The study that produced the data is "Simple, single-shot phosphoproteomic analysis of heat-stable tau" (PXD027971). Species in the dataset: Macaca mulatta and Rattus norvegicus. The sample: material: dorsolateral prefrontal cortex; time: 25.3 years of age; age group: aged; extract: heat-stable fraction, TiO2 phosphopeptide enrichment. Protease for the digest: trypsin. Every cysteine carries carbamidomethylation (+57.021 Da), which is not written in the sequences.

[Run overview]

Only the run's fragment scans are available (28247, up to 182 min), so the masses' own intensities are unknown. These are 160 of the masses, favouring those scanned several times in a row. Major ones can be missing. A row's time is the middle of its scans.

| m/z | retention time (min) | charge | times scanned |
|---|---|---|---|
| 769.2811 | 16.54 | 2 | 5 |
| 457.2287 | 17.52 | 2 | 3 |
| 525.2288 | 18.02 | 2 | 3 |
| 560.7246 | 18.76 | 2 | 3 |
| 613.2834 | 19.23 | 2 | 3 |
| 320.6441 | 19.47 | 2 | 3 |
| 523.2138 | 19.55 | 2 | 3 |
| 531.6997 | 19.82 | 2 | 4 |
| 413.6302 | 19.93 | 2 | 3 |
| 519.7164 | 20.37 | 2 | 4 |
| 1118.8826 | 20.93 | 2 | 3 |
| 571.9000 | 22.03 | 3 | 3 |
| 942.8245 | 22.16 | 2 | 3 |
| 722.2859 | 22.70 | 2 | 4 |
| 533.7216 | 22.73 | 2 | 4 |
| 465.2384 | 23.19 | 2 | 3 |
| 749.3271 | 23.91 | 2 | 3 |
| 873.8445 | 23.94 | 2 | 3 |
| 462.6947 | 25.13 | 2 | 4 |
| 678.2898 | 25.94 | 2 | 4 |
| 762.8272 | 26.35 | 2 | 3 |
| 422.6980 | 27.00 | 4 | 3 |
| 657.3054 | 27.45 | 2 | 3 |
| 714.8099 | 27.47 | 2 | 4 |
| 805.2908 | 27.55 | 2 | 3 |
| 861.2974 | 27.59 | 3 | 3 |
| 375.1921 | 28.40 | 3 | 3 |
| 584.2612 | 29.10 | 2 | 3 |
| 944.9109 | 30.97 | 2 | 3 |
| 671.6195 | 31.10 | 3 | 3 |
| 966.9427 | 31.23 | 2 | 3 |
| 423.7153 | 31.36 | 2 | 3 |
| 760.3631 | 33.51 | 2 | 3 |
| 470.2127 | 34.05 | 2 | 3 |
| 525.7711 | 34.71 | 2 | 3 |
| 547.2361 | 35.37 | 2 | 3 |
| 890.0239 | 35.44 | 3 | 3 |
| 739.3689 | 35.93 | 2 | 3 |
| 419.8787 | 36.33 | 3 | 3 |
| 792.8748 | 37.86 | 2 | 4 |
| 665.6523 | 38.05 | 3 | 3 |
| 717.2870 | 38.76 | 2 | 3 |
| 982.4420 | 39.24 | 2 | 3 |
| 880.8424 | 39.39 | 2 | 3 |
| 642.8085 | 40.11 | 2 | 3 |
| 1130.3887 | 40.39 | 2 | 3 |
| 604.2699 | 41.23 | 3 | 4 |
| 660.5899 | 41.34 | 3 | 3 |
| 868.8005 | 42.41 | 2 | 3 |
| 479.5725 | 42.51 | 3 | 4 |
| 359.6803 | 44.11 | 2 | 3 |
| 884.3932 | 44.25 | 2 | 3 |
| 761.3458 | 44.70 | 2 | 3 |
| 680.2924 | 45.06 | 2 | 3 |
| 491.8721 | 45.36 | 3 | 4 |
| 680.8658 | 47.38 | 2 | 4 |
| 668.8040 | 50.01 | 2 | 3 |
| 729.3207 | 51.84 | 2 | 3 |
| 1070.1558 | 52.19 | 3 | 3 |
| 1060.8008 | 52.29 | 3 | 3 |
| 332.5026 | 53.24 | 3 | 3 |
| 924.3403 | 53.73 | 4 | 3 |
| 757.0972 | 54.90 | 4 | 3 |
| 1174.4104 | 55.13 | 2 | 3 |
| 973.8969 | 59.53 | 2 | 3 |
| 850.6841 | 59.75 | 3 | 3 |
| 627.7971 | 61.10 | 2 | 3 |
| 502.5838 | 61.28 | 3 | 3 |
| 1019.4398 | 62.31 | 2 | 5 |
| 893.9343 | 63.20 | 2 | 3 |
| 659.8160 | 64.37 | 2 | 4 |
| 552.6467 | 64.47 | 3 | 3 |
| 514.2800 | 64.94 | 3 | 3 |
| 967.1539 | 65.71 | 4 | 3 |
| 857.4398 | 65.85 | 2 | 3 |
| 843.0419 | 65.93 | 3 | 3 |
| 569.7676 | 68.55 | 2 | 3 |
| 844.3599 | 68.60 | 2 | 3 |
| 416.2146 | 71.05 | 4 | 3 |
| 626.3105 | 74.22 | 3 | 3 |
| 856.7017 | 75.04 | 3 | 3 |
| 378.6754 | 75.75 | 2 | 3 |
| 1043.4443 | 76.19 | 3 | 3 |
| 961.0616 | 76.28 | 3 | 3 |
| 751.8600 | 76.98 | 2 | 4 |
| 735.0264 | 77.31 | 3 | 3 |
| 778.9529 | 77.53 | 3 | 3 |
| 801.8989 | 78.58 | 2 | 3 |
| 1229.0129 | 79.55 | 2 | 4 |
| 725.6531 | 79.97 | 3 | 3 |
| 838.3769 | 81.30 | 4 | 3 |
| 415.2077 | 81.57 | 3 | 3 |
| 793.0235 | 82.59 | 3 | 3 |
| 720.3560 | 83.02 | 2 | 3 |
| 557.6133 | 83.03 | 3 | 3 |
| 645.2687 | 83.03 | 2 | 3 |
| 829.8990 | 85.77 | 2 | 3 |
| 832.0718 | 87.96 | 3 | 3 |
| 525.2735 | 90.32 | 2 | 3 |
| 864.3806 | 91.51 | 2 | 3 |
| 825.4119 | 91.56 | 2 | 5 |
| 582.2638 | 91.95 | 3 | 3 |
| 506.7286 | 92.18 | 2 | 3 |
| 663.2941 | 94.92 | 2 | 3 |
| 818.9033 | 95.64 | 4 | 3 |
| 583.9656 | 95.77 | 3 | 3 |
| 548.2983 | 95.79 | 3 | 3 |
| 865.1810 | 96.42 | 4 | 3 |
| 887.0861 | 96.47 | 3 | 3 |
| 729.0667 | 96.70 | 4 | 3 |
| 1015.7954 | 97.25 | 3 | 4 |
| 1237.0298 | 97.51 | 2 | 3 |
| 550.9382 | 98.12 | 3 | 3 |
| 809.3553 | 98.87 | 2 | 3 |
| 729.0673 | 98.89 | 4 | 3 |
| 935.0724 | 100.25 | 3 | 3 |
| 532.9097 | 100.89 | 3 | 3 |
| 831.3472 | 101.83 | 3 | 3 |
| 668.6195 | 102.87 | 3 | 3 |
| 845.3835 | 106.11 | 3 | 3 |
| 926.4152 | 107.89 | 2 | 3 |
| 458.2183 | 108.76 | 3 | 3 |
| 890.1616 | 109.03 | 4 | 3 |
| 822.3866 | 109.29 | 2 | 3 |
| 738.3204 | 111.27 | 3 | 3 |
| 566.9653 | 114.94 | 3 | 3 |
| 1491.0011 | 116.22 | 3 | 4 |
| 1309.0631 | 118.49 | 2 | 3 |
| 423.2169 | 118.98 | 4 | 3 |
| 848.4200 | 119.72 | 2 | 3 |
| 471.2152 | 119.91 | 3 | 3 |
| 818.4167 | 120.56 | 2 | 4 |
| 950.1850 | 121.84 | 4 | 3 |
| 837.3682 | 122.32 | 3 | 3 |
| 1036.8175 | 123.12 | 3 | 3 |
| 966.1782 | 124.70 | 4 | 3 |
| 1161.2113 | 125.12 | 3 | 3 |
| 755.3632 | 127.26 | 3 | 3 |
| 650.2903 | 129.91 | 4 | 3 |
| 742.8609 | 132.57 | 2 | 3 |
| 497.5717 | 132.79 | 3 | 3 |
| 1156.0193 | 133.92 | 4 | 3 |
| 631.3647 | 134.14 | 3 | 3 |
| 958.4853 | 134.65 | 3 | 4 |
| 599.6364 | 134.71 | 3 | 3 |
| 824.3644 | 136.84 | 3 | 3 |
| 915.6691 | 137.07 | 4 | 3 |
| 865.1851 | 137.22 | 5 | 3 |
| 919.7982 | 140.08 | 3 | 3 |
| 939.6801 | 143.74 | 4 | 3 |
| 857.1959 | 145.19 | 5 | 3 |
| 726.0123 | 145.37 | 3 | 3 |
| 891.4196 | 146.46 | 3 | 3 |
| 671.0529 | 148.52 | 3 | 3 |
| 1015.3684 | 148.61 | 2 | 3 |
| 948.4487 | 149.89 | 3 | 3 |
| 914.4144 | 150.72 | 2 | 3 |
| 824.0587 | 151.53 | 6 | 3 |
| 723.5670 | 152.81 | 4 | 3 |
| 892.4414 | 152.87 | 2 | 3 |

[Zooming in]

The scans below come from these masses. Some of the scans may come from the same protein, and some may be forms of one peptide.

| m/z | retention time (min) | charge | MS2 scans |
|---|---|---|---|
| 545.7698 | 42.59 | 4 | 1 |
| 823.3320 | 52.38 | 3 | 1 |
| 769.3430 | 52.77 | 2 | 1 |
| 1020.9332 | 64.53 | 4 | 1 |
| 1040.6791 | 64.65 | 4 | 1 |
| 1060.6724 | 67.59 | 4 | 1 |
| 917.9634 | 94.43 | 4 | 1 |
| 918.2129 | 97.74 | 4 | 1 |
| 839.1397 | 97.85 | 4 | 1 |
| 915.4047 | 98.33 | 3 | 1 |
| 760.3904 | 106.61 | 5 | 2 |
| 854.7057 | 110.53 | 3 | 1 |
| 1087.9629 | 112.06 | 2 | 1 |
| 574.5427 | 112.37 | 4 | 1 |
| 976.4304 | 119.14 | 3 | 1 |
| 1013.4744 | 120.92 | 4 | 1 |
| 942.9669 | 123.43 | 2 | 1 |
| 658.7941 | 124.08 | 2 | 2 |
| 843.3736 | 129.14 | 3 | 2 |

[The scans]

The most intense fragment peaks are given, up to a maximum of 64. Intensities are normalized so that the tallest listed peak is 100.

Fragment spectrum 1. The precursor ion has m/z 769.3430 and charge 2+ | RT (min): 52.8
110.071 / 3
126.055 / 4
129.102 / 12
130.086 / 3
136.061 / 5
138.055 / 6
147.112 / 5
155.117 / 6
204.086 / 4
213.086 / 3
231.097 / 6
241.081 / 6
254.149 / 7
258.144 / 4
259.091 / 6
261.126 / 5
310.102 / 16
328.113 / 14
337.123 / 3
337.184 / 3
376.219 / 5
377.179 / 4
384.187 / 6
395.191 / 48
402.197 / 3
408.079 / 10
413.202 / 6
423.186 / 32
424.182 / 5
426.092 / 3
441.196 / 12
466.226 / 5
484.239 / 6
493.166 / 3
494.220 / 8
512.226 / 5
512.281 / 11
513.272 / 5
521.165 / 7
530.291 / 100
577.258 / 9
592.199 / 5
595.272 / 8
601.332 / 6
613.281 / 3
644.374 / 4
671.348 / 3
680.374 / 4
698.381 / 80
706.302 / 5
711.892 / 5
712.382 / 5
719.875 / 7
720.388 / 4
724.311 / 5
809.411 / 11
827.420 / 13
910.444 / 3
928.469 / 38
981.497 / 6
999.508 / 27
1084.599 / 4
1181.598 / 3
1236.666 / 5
Leading candidate: EES(ph)LATEPAPGTQK (confidence 0.99)
Protein: a variant or close relative of PALM2 and AKAP2 fusion (PALM2AKAP2, F7C0F7)
Annotation: 129.102 -> y1-H2O, 130.086 -> y1-NH3, 147.112 -> y1, 231.097 -> a2, 241.081 -> b2-H2O, 258.144 -> y2-NH3, 259.091 -> b2, 328.113 -> b3-H3PO4, 376.219 -> y3, 384.187 -> int. PGTQ, 395.191 -> int. EPAP, 408.079 -> b3-H2O, 426.092 -> b3, 441.196 -> b4-H3PO4, 512.281 -> y5-H2O, 521.165 -> b4-H2O, 530.291 -> y5, 592.199 -> b5-H2O, 601.332 -> y6, 613.281 -> b6-H3PO4, 680.374 -> y7-H2O, 698.381 -> y7, 809.411 -> y8-H2O, 827.420 -> y8, 928.469 -> y9, 981.497 -> y10-H2O, 999.508 -> y10, 1181.598 -> y12-H3PO4

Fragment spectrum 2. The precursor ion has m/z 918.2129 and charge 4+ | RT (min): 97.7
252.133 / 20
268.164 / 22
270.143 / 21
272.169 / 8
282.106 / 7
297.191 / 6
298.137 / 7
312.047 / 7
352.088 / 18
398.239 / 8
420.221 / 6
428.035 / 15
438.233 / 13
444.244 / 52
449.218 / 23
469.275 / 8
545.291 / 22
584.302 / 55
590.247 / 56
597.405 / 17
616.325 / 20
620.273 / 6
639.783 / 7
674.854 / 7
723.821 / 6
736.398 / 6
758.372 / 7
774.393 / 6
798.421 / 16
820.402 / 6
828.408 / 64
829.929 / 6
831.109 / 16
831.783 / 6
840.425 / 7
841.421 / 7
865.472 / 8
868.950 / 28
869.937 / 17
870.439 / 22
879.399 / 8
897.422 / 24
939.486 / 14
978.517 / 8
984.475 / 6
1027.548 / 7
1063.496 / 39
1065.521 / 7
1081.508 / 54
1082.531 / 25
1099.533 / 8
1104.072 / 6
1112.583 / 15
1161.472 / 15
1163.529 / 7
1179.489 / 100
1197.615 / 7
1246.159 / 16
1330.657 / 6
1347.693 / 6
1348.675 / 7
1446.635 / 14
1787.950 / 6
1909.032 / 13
Leading candidate: TPAKADPALLNNHSNLKPAPTAPAVPSS(ph)PDATPEAK at M+1 (confidence 0.30); alternatively TPAKADPALLN(deam)NHSNLKPAPTAPAVPS(ph)SPDATPEAK (confidence 0.25); alternatively TPAKADPALLNN(deam)HSNLKPAPTAPAVPS(ph)SPDATPEAK (confidence 0.20); alternatively TPAKADPALLNNHSN(deam)LKPAPTAPAVPS(ph)SPDATPEAK (confidence 0.15)
Protein: BM88 antigen (EGK_05829, A0A8J8Y4J7)
Annotation (best match): 252.133 -> b3-H2O, 268.164 -> int. PAV, 270.143 -> b3, 297.191 -> int. PAK, 298.137 -> int. PEA, 352.088 -> int. PSS(ph), 398.239 -> b4, 438.233 -> int. PAPTA, 444.244 -> y4, 449.218 -> y9-H3PO4++, 469.275 -> b5, 545.291 -> y5, 584.302 -> b6, 590.247 -> y11++, 616.325 -> y6, 639.783 -> y12++, 723.821 -> y14++, 828.408 -> y8, 865.472 -> b9, 897.422 -> y9-H3PO4, 1081.508 -> y11-H3PO4, 1161.472 -> y11-H2O, 1179.489 -> y11, 1348.675 -> y14-H3PO4, 1446.635 -> y14

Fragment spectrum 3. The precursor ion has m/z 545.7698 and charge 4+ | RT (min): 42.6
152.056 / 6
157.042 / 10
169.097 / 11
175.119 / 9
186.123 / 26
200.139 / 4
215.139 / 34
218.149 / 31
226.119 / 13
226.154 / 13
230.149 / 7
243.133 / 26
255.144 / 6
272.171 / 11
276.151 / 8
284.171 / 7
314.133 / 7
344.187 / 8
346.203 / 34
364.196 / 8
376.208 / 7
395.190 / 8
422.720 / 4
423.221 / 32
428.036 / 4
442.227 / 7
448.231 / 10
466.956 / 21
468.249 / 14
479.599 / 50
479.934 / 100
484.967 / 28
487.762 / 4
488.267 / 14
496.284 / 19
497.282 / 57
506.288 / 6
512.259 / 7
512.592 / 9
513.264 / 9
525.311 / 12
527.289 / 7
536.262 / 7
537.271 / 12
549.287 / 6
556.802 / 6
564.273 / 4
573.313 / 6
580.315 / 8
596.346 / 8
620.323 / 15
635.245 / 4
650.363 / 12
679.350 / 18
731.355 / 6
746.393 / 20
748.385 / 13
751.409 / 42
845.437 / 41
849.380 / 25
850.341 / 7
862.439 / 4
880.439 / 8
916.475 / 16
Leading candidate: GKSASS(ph)PKPDTKAPQATTEAK (confidence 0.65); alternatively GKSAS(ph)SPKPDTKAPQATTEAK (confidence 0.25); alternatively GKS(ph)ASSPKPDTKAPQATTEAK (confidence 0.10)
Localization is not certain.
Protein: BM88 antigen (EGK_05829, A0A8J8Y4J7)
Annotation (best match): 169.097 -> b2-NH3, 186.123 -> b2, 200.139 -> y2-H2O, 218.149 -> y2, 255.144 -> b3-H2O, 314.133 -> int. PDT, 344.187 -> b4, 423.221 -> y8++, 442.227 -> int. KPDT, 513.264 -> int. PDTKA, 549.287 -> y5, 573.313 -> y11++, 620.323 -> y6, 679.350 -> y13++, 731.355 -> y7-NH3, 748.385 -> y7, 845.437 -> y8, 916.475 -> y9

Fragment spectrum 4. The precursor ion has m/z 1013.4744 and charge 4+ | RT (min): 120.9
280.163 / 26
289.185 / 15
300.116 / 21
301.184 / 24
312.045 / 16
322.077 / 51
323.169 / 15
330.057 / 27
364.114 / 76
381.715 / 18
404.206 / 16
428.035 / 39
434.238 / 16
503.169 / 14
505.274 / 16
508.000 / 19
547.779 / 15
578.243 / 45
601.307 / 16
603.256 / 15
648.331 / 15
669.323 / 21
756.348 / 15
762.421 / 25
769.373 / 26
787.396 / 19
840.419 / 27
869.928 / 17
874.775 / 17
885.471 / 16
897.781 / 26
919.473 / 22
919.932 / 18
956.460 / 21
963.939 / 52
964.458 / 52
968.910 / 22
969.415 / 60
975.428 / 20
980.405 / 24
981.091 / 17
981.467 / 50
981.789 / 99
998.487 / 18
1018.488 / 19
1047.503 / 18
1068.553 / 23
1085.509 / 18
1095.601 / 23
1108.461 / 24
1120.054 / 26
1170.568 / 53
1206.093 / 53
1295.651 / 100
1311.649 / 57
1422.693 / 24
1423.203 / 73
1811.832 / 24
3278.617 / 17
Leading candidate: SEM(ox)LTSEDAQPGS(ph)PLATGTDQVSLDKPLSSAAHLDDAAK at M+1 (confidence 0.85)
Protein: Phosphatase and actin regulator (PHACTR3, F7GM42)
Annotation: 289.185 -> y3, 300.116 -> b3-CH4SO, 322.077 -> int. PGS(ph), 364.114 -> b3, 404.206 -> y4, 578.243 -> b5, 648.331 -> y13++, 769.373 -> y7, 840.419 -> y8, 869.928 -> y17++, 919.473 -> y18++, 980.405 -> b9, 981.467 -> y29+++, 998.487 -> y10, 1085.509 -> y11, 1108.461 -> b10, 1120.054 -> y22++, 1170.568 -> y23++, 1206.093 -> y24++, 1295.651 -> y13, 1422.693 -> y29-H3PO4++, 1423.203 -> y28++

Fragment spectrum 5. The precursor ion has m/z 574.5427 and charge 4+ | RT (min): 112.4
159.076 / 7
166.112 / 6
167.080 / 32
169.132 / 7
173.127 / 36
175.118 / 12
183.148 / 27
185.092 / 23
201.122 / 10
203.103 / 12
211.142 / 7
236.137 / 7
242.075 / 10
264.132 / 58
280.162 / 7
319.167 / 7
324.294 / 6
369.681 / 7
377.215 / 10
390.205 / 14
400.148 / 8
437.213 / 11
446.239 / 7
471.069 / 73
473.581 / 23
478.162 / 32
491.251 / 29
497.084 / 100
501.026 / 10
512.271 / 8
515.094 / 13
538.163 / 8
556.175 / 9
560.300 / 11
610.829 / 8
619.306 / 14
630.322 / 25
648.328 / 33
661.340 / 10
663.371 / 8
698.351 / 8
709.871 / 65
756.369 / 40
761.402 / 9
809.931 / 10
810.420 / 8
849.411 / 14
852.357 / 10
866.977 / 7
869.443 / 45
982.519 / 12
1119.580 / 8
Leading candidate: TTS(ph)PPLSIPTTHLIHQTAGSR (confidence 0.75); alternatively TTSPPLS(ph)IPTTHLIHQTAGSR (confidence 0.10); alternatively TT(ph)SPPLSIPTTHLIHQTAGSR (confidence 0.05)
Localization is not certain.
Protein: Rho GTPase-activating protein 21 (ARHGAP21, A0A1D5RL14)
Annotation (best match): 175.118 -> y1, 185.092 -> b2-H2O, 203.103 -> b2, 319.167 -> y3, 369.681 -> y7-H2O++, 390.205 -> y4, 437.213 -> int. PTTH, 473.581 -> y13+++, 491.251 -> y5, 560.300 -> y10++, 610.829 -> y11++, 619.306 -> y6, 661.340 -> y12++, 663.371 -> int. PTTHLI, 698.351 -> y19+++, 709.871 -> y13++, 756.369 -> y7, 761.402 -> b14-H2O++, 809.931 -> y15++, 869.443 -> y8, 982.519 -> y9, 1119.580 -> y10

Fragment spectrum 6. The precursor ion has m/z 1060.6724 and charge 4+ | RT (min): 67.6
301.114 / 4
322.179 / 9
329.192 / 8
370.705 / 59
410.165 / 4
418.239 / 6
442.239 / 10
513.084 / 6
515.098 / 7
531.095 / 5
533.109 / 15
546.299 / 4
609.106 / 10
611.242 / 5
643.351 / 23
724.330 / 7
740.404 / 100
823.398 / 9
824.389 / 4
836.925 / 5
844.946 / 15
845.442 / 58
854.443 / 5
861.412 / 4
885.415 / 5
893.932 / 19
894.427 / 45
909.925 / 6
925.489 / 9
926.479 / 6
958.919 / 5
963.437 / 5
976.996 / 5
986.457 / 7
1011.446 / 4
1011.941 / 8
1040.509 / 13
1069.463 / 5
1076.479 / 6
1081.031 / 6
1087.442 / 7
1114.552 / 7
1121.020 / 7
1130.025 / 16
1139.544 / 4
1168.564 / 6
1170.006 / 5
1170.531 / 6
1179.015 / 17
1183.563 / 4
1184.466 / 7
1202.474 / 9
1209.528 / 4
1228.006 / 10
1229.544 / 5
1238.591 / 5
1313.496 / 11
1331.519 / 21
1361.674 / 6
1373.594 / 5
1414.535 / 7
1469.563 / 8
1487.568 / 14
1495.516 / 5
Leading candidate: EEVDEDRDVDESS(ph)PQDS(ph)PPS(ph)RVS(ph)PVQDGQPPQTAAR (confidence 0.65); alternatively EEVDEDRDVDES(ph)SPQDS(ph)PPS(ph)RVS(ph)PVQDGQPPQTAAR (confidence 0.15)
Localization is not certain.
Protein: Microtubule-associated protein (MAPT, F6R387), if the peptide is right
Annotation (best match): 301.114 -> int. QDG, 322.179 -> y6++, 370.705 -> y7++, 418.239 -> y4, 546.299 -> y5, 643.351 -> y6, 740.404 -> y7, 844.946 -> y16-H3PO4++, 885.415 -> y16-NH3++, 893.932 -> y16++, 925.489 -> y9, 1040.509 -> y10, 1087.442 -> b9, 1168.564 -> y11, 1184.466 -> b10-H2O, 1202.474 -> b10, 1331.519 -> b11, 1487.568 -> b13-H3PO4

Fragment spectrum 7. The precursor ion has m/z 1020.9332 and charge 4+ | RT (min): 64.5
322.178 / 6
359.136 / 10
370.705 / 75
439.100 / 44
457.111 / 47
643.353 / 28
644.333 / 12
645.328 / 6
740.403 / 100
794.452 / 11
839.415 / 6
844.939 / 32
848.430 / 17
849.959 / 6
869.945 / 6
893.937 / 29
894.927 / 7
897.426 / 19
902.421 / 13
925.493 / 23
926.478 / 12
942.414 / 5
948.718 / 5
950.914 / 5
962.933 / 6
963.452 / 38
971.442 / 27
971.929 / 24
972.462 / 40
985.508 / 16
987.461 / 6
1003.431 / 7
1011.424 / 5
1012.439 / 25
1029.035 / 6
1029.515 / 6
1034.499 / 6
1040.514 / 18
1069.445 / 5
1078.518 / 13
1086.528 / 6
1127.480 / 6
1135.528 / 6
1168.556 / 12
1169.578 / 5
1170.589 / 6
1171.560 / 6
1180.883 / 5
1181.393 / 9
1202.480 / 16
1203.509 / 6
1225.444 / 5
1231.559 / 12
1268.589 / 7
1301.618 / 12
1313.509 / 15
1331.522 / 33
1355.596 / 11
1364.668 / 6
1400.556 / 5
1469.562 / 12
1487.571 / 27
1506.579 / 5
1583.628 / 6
Leading candidate: EEVDEDRDVDESS(ph)PQDSPPSRVS(ph)PVQDGQPPQTAAR at M+1 (confidence 0.65); alternatively EEVDEDRDVDES(ph)SPQDSPPSRVS(ph)PVQDGQPPQTAAR at M+1 (confidence 0.10); alternatively EEVDEDRDVDESS(ph)PQDSPPS(ph)RVSPVQDGQPPQTAAR at M+1 (confidence 0.10)
Localization is not certain.
Protein: Microtubule-associated protein (MAPT, F6R387)
Annotation (best match): 322.178 -> y6++, 370.705 -> y7++, 643.353 -> y6, 740.403 -> y7, 844.939 -> y16-H3PO4++, 893.937 -> y16++, 925.493 -> y9, 985.508 -> y19-H3PO4++, 1029.035 -> y20-H3PO4++, 1034.499 -> y19++, 1040.514 -> y10, 1069.445 -> b9-H2O, 1086.528 -> y21-H3PO4++, 1135.528 -> y21++, 1168.556 -> y11, 1202.480 -> b10, 1313.509 -> b11-H2O, 1331.522 -> b11, 1364.668 -> y13, 1400.556 -> b12-H2O, 1487.571 -> b13-H3PO4

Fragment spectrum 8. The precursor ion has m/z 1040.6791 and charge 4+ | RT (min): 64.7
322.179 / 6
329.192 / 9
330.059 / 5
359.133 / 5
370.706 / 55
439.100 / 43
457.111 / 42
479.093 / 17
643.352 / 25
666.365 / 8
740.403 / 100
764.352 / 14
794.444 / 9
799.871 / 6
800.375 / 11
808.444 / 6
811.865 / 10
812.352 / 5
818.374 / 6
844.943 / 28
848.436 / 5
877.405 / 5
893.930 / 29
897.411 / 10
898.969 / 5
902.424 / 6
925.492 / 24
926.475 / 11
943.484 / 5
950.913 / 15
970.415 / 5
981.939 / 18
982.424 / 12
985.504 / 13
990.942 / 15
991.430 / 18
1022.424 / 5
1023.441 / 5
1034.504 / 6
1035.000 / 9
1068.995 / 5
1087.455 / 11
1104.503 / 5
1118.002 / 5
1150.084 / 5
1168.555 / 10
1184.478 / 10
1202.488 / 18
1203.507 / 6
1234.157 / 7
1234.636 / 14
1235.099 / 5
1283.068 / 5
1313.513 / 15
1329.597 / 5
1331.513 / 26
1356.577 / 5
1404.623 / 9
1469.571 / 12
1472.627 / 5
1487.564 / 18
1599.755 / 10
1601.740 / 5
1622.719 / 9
Leading candidate: EEVDEDRDVDESS(ph)PQDS(ph)PPSRVS(ph)PVQDGQPPQTAAR (confidence 0.70); alternatively EEVDEDRDVDES(ph)SPQDS(ph)PPSRVS(ph)PVQDGQPPQTAAR (confidence 0.10); alternatively EEVDEDRDVDESS(ph)PQDS(ph)PPS(ph)RVSPVQDGQPPQTAAR (confidence 0.05)
Localization is not certain.
Protein: Microtubule-associated protein (MAPT, F6R387)
Annotation (best match): 322.179 -> y6++, 370.706 -> y7++, 643.352 -> y6, 740.403 -> y7, 844.943 -> y16-H3PO4++, 893.930 -> y16++, 925.492 -> y9, 985.504 -> y19-H3PO4++, 1034.504 -> y19++, 1035.000 -> y19++ M+1, 1087.455 -> b9, 1118.002 -> y20++, 1168.555 -> y11, 1184.478 -> b10-H2O, 1202.488 -> b10, 1313.513 -> b11-H2O, 1331.513 -> b11, 1487.564 -> b13-H3PO4

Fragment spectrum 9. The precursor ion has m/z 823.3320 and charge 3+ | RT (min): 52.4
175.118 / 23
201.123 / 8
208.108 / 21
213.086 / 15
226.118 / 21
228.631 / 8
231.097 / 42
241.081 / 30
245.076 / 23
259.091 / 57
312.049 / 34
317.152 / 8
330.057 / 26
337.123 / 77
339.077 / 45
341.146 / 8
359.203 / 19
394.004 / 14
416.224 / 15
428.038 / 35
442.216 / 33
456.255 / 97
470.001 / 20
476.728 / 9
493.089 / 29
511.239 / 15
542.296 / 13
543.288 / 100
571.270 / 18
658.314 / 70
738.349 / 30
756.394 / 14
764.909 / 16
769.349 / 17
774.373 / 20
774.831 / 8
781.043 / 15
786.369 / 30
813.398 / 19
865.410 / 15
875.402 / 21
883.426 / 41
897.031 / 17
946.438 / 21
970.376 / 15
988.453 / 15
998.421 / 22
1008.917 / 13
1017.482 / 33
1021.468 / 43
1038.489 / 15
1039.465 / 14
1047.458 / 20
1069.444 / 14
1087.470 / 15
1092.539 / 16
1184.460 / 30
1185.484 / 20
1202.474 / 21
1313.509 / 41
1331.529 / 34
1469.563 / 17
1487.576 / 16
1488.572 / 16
Leading candidate: EEVDEDRDVDESS(ph)PQDSPPSR (confidence 0.98)
Protein: Microtubule-associated protein (MAPT, F6R387)
Annotation: 175.118 -> y1, 226.118 -> int. PQ, 228.631 -> y4++, 231.097 -> a2, 241.081 -> b2-H2O, 245.076 -> int. DE, 259.091 -> b2, 341.146 -> int. PQD, 359.203 -> y3, 442.216 -> y8++, 456.255 -> y4, 476.728 -> y9-H3PO4++, 543.288 -> y5, 658.314 -> y6, 769.349 -> y7-NH3, 786.369 -> y7, 865.410 -> y8-H2O, 883.426 -> y8, 970.376 -> b8-H2O, 1039.465 -> y10-H3PO4, 1069.444 -> b9-H2O, 1184.460 -> b10-H2O, 1202.474 -> b10, 1313.509 -> b11-H2O, 1331.529 -> b11, 1487.576 -> b13-H3PO4, 1488.572 -> b13-H3PO4 M+1

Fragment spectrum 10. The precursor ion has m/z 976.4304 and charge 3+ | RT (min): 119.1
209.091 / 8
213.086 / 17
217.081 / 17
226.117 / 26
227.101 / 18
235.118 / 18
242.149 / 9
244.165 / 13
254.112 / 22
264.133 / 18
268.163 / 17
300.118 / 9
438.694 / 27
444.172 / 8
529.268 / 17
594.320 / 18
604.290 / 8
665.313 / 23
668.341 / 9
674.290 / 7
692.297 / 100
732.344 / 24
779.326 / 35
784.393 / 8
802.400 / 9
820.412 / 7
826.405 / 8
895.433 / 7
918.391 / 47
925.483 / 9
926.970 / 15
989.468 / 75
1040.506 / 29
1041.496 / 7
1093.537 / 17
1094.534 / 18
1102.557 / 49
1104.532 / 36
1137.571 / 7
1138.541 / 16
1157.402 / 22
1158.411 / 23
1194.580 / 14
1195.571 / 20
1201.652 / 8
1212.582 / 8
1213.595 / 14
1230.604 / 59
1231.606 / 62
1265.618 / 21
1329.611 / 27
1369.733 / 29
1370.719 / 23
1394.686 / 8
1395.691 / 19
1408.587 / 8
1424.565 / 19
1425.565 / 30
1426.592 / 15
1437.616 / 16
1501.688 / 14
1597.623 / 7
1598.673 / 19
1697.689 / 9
Leading candidate: HPTPGSSDPLIQPSS(ph)PAVCPEPPSS(ph)PK at M+1 (confidence 0.55); alternatively HPTPGSSDPLIQPS(ph)SPAVCPEPPSS(ph)PK at M+1 (confidence 0.15); alternatively HPTPGSSDPLIQPSS(ph)PAVCPEPPS(ph)SPK at M+1 (confidence 0.10)
Localization is not certain.
Protein: Microtubule-associated protein (MAPT, F6R387)
Annotation (best match): 235.118 -> b2, 244.165 -> y2, 268.163 -> int. PAV, 300.118 -> int. SDP, 438.694 -> b9++, 444.172 -> int. PGSSD, 594.320 -> y6-H3PO4, 674.290 -> y6-H2O, 692.297 -> y6, 779.326 -> b8, 820.412 -> y8-H3PO4, 826.405 -> b17-H3PO4++, 918.391 -> y8, 989.468 -> b10, 1102.557 -> b11, 1212.582 -> b12-H2O, 1213.595 -> b12-H2O M+1, 1230.604 -> b12, 1231.606 -> b12 M+1, 1598.673 -> y15-H3PO4

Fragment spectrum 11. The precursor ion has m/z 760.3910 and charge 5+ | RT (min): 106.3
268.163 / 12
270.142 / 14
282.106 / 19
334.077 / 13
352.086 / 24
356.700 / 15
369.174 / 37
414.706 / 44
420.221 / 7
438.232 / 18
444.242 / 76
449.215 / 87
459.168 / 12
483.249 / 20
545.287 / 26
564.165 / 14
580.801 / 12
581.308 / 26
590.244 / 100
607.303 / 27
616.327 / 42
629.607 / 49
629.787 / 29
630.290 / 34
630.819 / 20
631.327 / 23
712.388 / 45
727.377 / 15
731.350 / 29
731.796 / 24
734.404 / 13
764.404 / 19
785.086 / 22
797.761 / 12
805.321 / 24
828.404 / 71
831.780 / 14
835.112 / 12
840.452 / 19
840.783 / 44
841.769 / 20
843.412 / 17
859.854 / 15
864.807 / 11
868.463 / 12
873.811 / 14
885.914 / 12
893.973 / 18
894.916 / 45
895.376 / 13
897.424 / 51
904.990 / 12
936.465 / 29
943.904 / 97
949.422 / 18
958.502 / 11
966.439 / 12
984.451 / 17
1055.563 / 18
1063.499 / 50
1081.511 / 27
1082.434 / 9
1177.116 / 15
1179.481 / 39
Leading candidate: KTPAKADPALLNNHSNLKPAPTAPAVPSS(ph)PDATPEAK at M+1 (confidence 0.25); alternatively KTPAKADPALLN(deam)NHSNLKPAPTAPAVPSS(ph)PDATPEAK (confidence 0.25); alternatively KTPAKADPALLNN(deam)HSNLKPAPTAPAVPSS(ph)PDATPEAK (confidence 0.20); alternatively KTPAKADPALLNNHSN(deam)LKPAPTAPAVPSS(ph)PDATPEAK (confidence 0.15)
Either deamidation, or the instrument picked a heavier isotope.
Protein: BM88 antigen (EGK_05829, A0A8J8Y4J7)
Annotation (best match): 268.163 -> int. PAV, 270.142 -> int. TPA, 334.077 -> int. PSS(ph)-H2O, 352.086 -> int. PSS(ph), 356.700 -> b7++, 414.706 -> y8++, 438.232 -> int. PAPTA, 444.242 -> y4, 449.215 -> y9-H3PO4++, 483.249 -> int. PAKAD, 545.287 -> y5, 564.165 -> int. PSS(ph)PD, 590.244 -> y11++, 616.327 -> y6, 712.388 -> b7, 731.350 -> y7, 828.404 -> y8, 840.452 -> b25+++, 840.783 -> b25+++ M+1, 897.424 -> y9-H3PO4, 984.451 -> y10-H3PO4, 1081.511 -> y11-H3PO4, 1082.434 -> y10, 1179.481 -> y11

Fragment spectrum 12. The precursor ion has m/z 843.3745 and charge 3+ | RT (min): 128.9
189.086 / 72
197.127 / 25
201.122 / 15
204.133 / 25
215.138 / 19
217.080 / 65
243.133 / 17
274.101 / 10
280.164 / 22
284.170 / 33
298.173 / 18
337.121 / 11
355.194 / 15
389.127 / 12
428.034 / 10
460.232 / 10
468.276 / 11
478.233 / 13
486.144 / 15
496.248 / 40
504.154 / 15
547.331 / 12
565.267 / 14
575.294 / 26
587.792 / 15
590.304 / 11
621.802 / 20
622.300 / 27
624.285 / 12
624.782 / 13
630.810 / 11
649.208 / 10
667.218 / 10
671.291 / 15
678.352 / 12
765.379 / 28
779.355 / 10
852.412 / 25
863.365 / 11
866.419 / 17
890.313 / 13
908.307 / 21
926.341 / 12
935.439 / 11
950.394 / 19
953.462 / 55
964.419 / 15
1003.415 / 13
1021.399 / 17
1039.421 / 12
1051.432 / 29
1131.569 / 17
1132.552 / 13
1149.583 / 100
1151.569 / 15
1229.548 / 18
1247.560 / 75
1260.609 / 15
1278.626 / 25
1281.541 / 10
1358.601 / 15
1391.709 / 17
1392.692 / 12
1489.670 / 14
Leading candidate: SEGDDYSATLLEPVTSSLS(ph)PDHK (confidence 0.99)
Protein: PALM2 and AKAP2 fusion (PALM2AKAP2, F7C0F7)
Annotation: 189.086 -> a2, 197.127 -> int. PV, 201.122 -> int. VT, 215.138 -> int. TL, 217.080 -> b2, 243.133 -> int. LE, 274.101 -> b3, 280.164 -> int. PVT-H2O, 284.170 -> y2, 298.173 -> int. PVT, 389.127 -> b4, 478.233 -> y4-H2O, 486.144 -> b5-H2O, 496.248 -> y4, 504.154 -> b5, 565.267 -> y5-H3PO4, 575.294 -> y11-H3PO4++, 624.285 -> y11++, 624.782 -> y11++ M+1, 649.208 -> b6-H2O, 667.218 -> b6, 678.352 -> y6-H3PO4, 765.379 -> y7-H3PO4, 852.412 -> y15++, 863.365 -> y7, 926.341 -> b9, 950.394 -> y8, 953.462 -> y9-H3PO4, 1021.399 -> b10-H2O, 1039.421 -> b10, 1051.432 -> y9, 1149.583 -> y11-H3PO4, 1229.548 -> y11-H2O, 1247.560 -> y11, 1278.626 -> y12-H3PO4, 1281.541 -> b12, 1358.601 -> y12-H2O, 1391.709 -> y13-H3PO4, 1489.670 -> y13

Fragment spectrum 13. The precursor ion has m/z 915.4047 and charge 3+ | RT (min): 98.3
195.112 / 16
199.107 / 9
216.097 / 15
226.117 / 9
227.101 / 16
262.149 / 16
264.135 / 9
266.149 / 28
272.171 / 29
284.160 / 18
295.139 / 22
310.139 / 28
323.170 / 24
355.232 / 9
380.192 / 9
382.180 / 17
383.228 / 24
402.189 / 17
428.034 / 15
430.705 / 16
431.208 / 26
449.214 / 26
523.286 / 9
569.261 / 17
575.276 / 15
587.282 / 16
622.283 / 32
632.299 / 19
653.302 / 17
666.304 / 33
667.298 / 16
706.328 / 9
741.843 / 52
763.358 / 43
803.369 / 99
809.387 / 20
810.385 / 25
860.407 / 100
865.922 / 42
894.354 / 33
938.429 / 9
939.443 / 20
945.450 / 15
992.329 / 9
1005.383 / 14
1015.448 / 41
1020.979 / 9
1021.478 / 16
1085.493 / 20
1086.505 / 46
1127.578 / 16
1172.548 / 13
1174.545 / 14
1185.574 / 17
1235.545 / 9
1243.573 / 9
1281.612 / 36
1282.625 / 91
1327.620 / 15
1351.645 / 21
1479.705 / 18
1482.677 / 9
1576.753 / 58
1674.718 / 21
Leading candidate: TASQQAPPHIELSNSS(ph)PDPMAEAER at M+1 (confidence 0.35); alternatively TASQQAPPHIELS(ph)NSSPDPMAEAER at M+1 (confidence 0.05); alternatively TASQQAPPHIELSNS(ph)SPDPMAEAER at M+1 (confidence 0.05); alternatively T(ph)ASQQAPPHIELSNSSPDPMAEAER at M+1 (confidence 0.05)
Localization is not certain.
Protein: PALM2 and AKAP2 fusion (PALM2AKAP2, F7C0F7), if the peptide is right
Annotation (best match): 402.189 -> y7++, 569.261 -> b6-H2O, 575.276 -> y5, 587.282 -> b6, 667.298 -> b7-NH3, 803.369 -> y7, 1015.448 -> y9

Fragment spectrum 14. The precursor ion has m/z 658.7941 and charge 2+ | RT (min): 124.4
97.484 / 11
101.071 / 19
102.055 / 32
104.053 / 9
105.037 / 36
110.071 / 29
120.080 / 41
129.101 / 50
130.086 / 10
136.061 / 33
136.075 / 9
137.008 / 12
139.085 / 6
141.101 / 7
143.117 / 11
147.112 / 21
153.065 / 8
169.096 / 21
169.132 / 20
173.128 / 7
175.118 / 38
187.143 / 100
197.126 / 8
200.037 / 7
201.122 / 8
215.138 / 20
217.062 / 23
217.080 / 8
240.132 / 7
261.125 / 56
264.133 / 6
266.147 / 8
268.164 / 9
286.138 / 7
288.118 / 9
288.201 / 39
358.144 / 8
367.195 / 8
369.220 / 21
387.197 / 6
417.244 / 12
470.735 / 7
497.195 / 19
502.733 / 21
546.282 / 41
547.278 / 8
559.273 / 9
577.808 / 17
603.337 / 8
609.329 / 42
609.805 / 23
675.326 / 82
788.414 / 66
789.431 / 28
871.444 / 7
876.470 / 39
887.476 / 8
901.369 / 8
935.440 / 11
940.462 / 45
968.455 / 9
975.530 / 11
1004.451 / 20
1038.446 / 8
Leading candidate: TLS(ph)M(ox)IEEEIR (confidence 0.99)
Protein: PALM2 and AKAP2 fusion (PALM2AKAP2, F7C0F7)
Annotation: 102.055 -> immonium E, 104.053 -> immonium M, 175.118 -> y1, 187.143 -> a2, 197.126 -> b2-H2O, 215.138 -> b2, 288.201 -> y2, 417.244 -> y3, 502.733 -> y8-H3PO4++, 546.282 -> y4, 559.273 -> y9-H3PO4++, 609.805 -> p-H3PO4++, 675.326 -> y5, 788.414 -> y6, 871.444 -> y7-CH4SO, 935.440 -> y7, 1004.451 -> y8-H3PO4, 1038.446 -> y8-CH4SO

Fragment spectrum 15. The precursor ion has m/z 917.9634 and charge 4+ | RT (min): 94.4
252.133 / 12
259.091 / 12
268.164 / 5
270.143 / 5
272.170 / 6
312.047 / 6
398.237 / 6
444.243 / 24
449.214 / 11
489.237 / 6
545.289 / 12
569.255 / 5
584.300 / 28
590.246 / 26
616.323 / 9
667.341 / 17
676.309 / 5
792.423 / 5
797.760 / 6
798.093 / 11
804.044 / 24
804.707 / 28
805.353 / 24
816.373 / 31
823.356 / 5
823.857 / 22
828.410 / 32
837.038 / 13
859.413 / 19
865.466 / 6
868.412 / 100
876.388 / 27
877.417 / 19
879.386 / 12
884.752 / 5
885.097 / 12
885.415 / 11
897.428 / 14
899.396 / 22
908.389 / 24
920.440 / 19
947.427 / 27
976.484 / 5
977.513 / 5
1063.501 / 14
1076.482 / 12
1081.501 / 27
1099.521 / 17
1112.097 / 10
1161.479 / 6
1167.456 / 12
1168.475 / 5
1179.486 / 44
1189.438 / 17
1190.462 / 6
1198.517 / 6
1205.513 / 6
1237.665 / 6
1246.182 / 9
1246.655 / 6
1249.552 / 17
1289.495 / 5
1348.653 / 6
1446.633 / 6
Leading candidate: TPAKADPALLNNHSNLKPAPTAPAVPSS(ph)PDATPEAK (confidence 0.90)
Protein: BM88 antigen (EGK_05829, A0A8J8Y4J7)
Annotation: 252.133 -> b3-H2O, 268.164 -> int. PAV, 270.143 -> b3, 398.237 -> b4, 444.243 -> y4, 449.214 -> y9-H3PO4++, 545.289 -> y5, 584.300 -> b6, 590.246 -> y11++, 616.323 -> y6, 797.760 -> b24+++, 798.093 -> b24+++ M+1, 828.410 -> y8, 865.466 -> b9, 897.428 -> y9-H3PO4, 977.513 -> b19++, 1081.501 -> y11-H3PO4, 1112.097 -> b22++, 1161.479 -> y11-H2O, 1179.486 -> y11, 1348.653 -> y14-H3PO4, 1446.633 -> y14

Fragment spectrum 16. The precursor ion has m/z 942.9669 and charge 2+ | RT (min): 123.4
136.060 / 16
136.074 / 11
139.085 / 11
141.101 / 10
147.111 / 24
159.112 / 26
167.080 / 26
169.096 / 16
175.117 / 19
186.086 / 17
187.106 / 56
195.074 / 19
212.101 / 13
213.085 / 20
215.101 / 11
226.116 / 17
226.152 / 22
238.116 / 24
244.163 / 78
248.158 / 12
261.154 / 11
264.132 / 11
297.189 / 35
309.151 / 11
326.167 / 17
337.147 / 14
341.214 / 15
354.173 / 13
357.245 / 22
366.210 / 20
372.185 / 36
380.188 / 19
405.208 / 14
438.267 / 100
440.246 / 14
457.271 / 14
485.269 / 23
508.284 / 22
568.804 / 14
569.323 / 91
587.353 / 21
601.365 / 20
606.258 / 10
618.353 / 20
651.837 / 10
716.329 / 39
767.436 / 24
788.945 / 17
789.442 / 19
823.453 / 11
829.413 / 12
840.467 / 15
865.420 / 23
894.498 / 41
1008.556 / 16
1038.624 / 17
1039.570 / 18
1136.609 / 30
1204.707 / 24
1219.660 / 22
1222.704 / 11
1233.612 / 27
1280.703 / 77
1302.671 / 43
Leading candidate: SVGQLPS(ph)PPLLPT(ph)PPPK (confidence 0.99)
Protein: Phosphatase and actin regulator (PHACTR3, F7GM42)
Annotation: 147.111 -> y1, 159.112 -> a2, 169.096 -> b2-H2O, 187.106 -> b2, 226.116 -> b3-H2O, 226.152 -> y2-H2O, 244.163 -> y2, 341.214 -> y3, 354.173 -> b4-H2O, 372.185 -> b4, 438.267 -> y4, 457.271 -> a5, 485.269 -> b5, 568.804 -> y10++, 618.353 -> y6-H3PO4, 651.837 -> y12-H3PO4++, 716.329 -> y6, 829.413 -> y7, 1038.624 -> y10-H3PO4, 1136.609 -> y10, 1302.671 -> y12-H3PO4

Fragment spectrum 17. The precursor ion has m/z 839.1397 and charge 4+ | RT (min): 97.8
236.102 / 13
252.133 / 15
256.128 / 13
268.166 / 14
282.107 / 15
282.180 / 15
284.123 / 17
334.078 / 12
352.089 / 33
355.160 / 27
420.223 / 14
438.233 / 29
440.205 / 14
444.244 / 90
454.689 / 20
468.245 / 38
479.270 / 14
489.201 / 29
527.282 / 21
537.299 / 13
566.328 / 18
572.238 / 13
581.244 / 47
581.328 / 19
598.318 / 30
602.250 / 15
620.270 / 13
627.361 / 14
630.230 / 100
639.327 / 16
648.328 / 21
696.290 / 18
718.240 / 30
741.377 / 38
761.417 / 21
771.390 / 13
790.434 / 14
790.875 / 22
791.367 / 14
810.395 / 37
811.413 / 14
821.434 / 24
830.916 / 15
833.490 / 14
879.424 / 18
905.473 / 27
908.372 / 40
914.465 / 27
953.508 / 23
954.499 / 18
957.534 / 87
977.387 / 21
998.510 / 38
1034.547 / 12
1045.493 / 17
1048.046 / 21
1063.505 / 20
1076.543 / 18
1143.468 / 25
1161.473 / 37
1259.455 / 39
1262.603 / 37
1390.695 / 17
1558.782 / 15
Leading candidate: ADPALLNNHSNLKPAPTAPAVPSS(ph)PDAT(ph)PEAK at M+2 (confidence 0.90)
Protein: BM88 antigen (EGK_05829, A0A8J8Y4J7)
Annotation: 256.128 -> a3, 268.166 -> int. PAV, 282.180 -> int. PAL, 284.123 -> b3, 334.078 -> int. PSS(ph)-H2O, 352.089 -> int. PSS(ph), 355.160 -> b4, 438.233 -> int. PAPTA, 444.244 -> y4, 454.689 -> y8++, 468.245 -> b5, 489.201 -> y9-H3PO4++, 527.282 -> y5-H3PO4, 537.299 -> int. PTAPAV, 581.244 -> y11-H3PO4++, 581.328 -> b6, 598.318 -> y6-H3PO4, 630.230 -> y11++, 696.290 -> y6, 810.395 -> y8-H3PO4, 908.372 -> y8, 977.387 -> y9-H3PO4, 1161.473 -> y11-H3PO4, 1259.455 -> y11, 1262.603 -> b25-NH3++

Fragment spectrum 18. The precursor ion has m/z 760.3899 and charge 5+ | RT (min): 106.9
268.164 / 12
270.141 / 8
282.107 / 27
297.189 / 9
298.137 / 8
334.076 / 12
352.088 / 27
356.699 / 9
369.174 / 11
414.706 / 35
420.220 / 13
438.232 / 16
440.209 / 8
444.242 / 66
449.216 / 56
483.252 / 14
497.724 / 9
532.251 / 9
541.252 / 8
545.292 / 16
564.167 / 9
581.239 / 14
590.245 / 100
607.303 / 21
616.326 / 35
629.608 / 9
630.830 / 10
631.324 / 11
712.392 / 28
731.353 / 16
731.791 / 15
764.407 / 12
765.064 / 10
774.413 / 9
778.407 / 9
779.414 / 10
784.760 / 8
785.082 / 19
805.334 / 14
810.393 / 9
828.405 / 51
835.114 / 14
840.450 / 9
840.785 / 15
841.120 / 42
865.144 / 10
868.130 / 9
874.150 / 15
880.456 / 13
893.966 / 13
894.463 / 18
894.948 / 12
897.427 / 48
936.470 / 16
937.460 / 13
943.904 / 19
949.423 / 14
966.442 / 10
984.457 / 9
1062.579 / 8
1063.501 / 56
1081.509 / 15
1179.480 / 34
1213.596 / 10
Leading candidate: KTPAKADPALLNNHSNLKPAPTAPAVPSS(ph)PDATPEAK at M+1 (confidence 0.70); alternatively KTPAKADPALLN(deam)NHSNLKPAPTAPAVPS(ph)SPDATPEAK (confidence 0.05); alternatively KTPAKADPALLNN(deam)HSNLKPAPTAPAVPS(ph)SPDATPEAK (confidence 0.05)
Protein: BM88 antigen (EGK_05829, A0A8J8Y4J7)
Annotation (best match): 268.164 -> int. PAV, 270.141 -> int. TPA, 297.189 -> int. PAK, 298.137 -> int. PEA, 334.076 -> int. PSS(ph)-H2O, 352.088 -> int. PSS(ph), 356.699 -> b7++, 414.706 -> y8++, 438.232 -> int. PAPTA, 444.242 -> y4, 449.216 -> y9-H3PO4++, 483.252 -> int. PAKAD, 545.292 -> y5, 564.167 -> int. PSS(ph)PD, 581.239 -> y11-H2O++, 590.245 -> y11++, 616.326 -> y6, 712.392 -> b7, 731.353 -> y7, 810.393 -> y8-H2O, 828.405 -> y8, 840.450 -> b25+++, 840.785 -> b25+++ M+1, 841.120 -> b25+++ M+2, 897.427 -> y9-H3PO4, 984.457 -> y10-H3PO4, 1081.509 -> y11-H3PO4, 1179.480 -> y11

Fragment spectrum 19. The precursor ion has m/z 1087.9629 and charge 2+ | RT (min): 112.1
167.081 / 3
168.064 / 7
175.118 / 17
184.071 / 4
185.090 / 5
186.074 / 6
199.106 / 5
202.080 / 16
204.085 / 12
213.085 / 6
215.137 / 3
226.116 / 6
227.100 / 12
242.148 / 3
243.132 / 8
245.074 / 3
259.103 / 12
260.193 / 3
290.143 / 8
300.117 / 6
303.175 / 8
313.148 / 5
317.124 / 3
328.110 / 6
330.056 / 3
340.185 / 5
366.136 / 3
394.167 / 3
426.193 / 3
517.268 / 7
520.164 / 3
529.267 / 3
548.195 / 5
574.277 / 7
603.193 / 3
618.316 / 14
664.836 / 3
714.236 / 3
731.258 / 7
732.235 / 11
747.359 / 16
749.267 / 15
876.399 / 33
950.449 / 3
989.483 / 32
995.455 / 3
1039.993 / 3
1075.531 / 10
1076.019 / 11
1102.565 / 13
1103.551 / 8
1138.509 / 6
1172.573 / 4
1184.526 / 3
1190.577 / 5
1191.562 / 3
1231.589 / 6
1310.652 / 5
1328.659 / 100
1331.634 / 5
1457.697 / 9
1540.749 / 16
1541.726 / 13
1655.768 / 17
Leading candidate: NSGYDT(ph)EPEIIEETNIDR (confidence 0.99)
Protein: KIAA1549 like (KIAA1549L, F7HE95)
Annotation: 175.118 -> y1, 184.071 -> b2-H2O, 199.106 -> int. EP-CO, 202.080 -> b2, 215.137 -> int. EI-CO, 227.100 -> int. EP, 243.132 -> int. EI, 259.103 -> b3, 290.143 -> y2, 340.185 -> int. PEI, 517.268 -> y4, 520.164 -> b5-NH3, 618.316 -> y5, 664.836 -> y11++, 747.359 -> y6, 749.267 -> b7-H3PO4, 876.399 -> y7, 989.483 -> y8, 1102.565 -> y9, 1310.652 -> y11-H2O, 1328.659 -> y11, 1457.697 -> y12, 1540.749 -> y13-H3PO4, 1655.768 -> y14-H3PO4

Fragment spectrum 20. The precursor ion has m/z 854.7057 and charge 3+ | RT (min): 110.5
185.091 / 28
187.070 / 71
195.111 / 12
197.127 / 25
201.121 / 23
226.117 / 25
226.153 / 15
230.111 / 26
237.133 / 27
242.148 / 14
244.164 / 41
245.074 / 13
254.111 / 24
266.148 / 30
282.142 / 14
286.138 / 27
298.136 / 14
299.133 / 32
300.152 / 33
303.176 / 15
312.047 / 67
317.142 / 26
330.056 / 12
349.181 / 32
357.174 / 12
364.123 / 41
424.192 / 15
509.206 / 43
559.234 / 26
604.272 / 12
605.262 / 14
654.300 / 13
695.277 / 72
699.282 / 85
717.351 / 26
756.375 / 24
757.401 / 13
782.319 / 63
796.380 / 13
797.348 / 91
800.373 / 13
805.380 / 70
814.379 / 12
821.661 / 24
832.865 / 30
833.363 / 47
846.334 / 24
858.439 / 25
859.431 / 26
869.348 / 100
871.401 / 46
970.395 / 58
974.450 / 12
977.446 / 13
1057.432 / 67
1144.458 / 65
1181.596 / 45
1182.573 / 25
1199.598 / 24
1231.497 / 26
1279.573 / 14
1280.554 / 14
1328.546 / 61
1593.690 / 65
Leading candidate: DALGDSLQAPVS(ph)PSSSTSSWCSSR (confidence 0.90)
Protein: PALM2 and AKAP2 fusion (PALM2AKAP2, F7C0F7)
Annotation: 185.091 -> int. PS, 187.070 -> b2, 197.127 -> int. PV, 201.121 -> int. SL, 242.148 -> int. LQ, 282.142 -> b3-H2O, 286.138 -> int. LGD, 300.152 -> b3, 349.181 -> y3, 357.174 -> b4, 364.123 -> int. PVS(ph), 509.206 -> y4, 559.234 -> b6, 654.300 -> b7-H2O, 695.277 -> y5, 699.282 -> y13-H3PO4++, 782.319 -> y6, 797.348 -> y15-H3PO4++, 800.373 -> b8, 832.865 -> y16-H3PO4++, 833.363 -> y16-H3PO4++ M+1, 846.334 -> y15++, 869.348 -> y7, 871.401 -> b9, 970.395 -> y8, 1057.432 -> y9, 1144.458 -> y10, 1231.497 -> y11, 1328.546 -> y12, 1593.690 -> y15-H3PO4

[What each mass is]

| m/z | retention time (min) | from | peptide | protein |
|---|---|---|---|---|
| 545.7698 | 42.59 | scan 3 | GKSASS(ph)PKPDTKAPQATTEAK (site uncertain) | BM88 antigen (A0A8J8Y4J7) |
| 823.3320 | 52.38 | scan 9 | EEVDEDRDVDESS(ph)PQDSPPSR | MAPT |
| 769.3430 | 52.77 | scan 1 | EES(ph)LATEPAPGTQK | a variant or close relative of PALM2AKAP2 |
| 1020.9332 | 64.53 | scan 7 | EEVDEDRDVDESS(ph)PQDSPPSRVS(ph)PVQDGQPPQTAAR at M+1 (site uncertain) | MAPT |
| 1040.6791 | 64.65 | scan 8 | EEVDEDRDVDESS(ph)PQDS(ph)PPSRVS(ph)PVQDGQPPQTAAR (site uncertain) | MAPT |
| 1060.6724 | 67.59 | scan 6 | EEVDEDRDVDESS(ph)PQDS(ph)PPS(ph)RVS(ph)PVQDGQPPQTAAR (uncertain) | MAPT, if the peptide is right |
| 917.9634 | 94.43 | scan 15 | TPAKADPALLNNHSNLKPAPTAPAVPSS(ph)PDATPEAK | BM88 antigen (A0A8J8Y4J7) |
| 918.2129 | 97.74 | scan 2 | TPAKADPALLNNHSNLKPAPTAPAVPSS(ph)PDATPEAK at M+1 (modification uncertain) | BM88 antigen (A0A8J8Y4J7) |
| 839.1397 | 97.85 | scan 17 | ADPALLNNHSNLKPAPTAPAVPSS(ph)PDAT(ph)PEAK at M+2 | BM88 antigen (A0A8J8Y4J7) |
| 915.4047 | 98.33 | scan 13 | TASQQAPPHIELSNSS(ph)PDPMAEAER at M+1 (only a guess) | PALM2AKAP2, if the peptide is right |
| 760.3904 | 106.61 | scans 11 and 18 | KTPAKADPALLNNHSNLKPAPTAPAVPSS(ph)PDATPEAK at M+1 (modification uncertain) | BM88 antigen (A0A8J8Y4J7) |
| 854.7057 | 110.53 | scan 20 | DALGDSLQAPVS(ph)PSSSTSSWCSSR | PALM2AKAP2 |
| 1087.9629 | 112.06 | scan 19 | NSGYDT(ph)EPEIIEETNIDR | KIAA1549 like (F7HE95) |
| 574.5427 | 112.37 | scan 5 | TTS(ph)PPLSIPTTHLIHQTAGSR (site uncertain) | ARHGAP21 |
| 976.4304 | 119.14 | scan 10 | HPTPGSSDPLIQPSS(ph)PAVCPEPPSS(ph)PK at M+1 (site uncertain) | MAPT |
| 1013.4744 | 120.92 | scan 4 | SEM(ox)LTSEDAQPGS(ph)PLATGTDQVSLDKPLSSAAHLDDAAK at M+1 | PHACTR3 |
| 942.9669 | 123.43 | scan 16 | SVGQLPS(ph)PPLLPT(ph)PPPK | PHACTR3 |
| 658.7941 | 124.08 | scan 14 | TLS(ph)M(ox)IEEEIR | PALM2AKAP2 |
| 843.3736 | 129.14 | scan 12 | SEGDDYSATLLEPVTSSLS(ph)PDHK | PALM2AKAP2 |

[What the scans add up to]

- Scans 1, 12, 14 and 20: 4 peptides of PALM2 and AKAP2 fusion (PALM2AKAP2, F7C0F7) or of its close relatives. Scan 13 may belong here too.
- Scans 2, 3, 11, 15, 17 and 18: 4 peptides of BM88 antigen (EGK_05829, A0A8J8Y4J7). These scans cover residues 5-25 and 62-98 of its 152 residues.
- Scans 4 and 16: 2 peptides of Phosphatase and actin regulator (PHACTR3, F7GM42). These scans cover residues 144-182 and 224-240 of its 559 residues.
- Scans 7, 8, 9 and 10: 3 peptides of Microtubule-associated protein (MAPT, F6R387). These scans cover residues 216-251 and 414-440 of its 776 residues. Scan 6 may belong here too.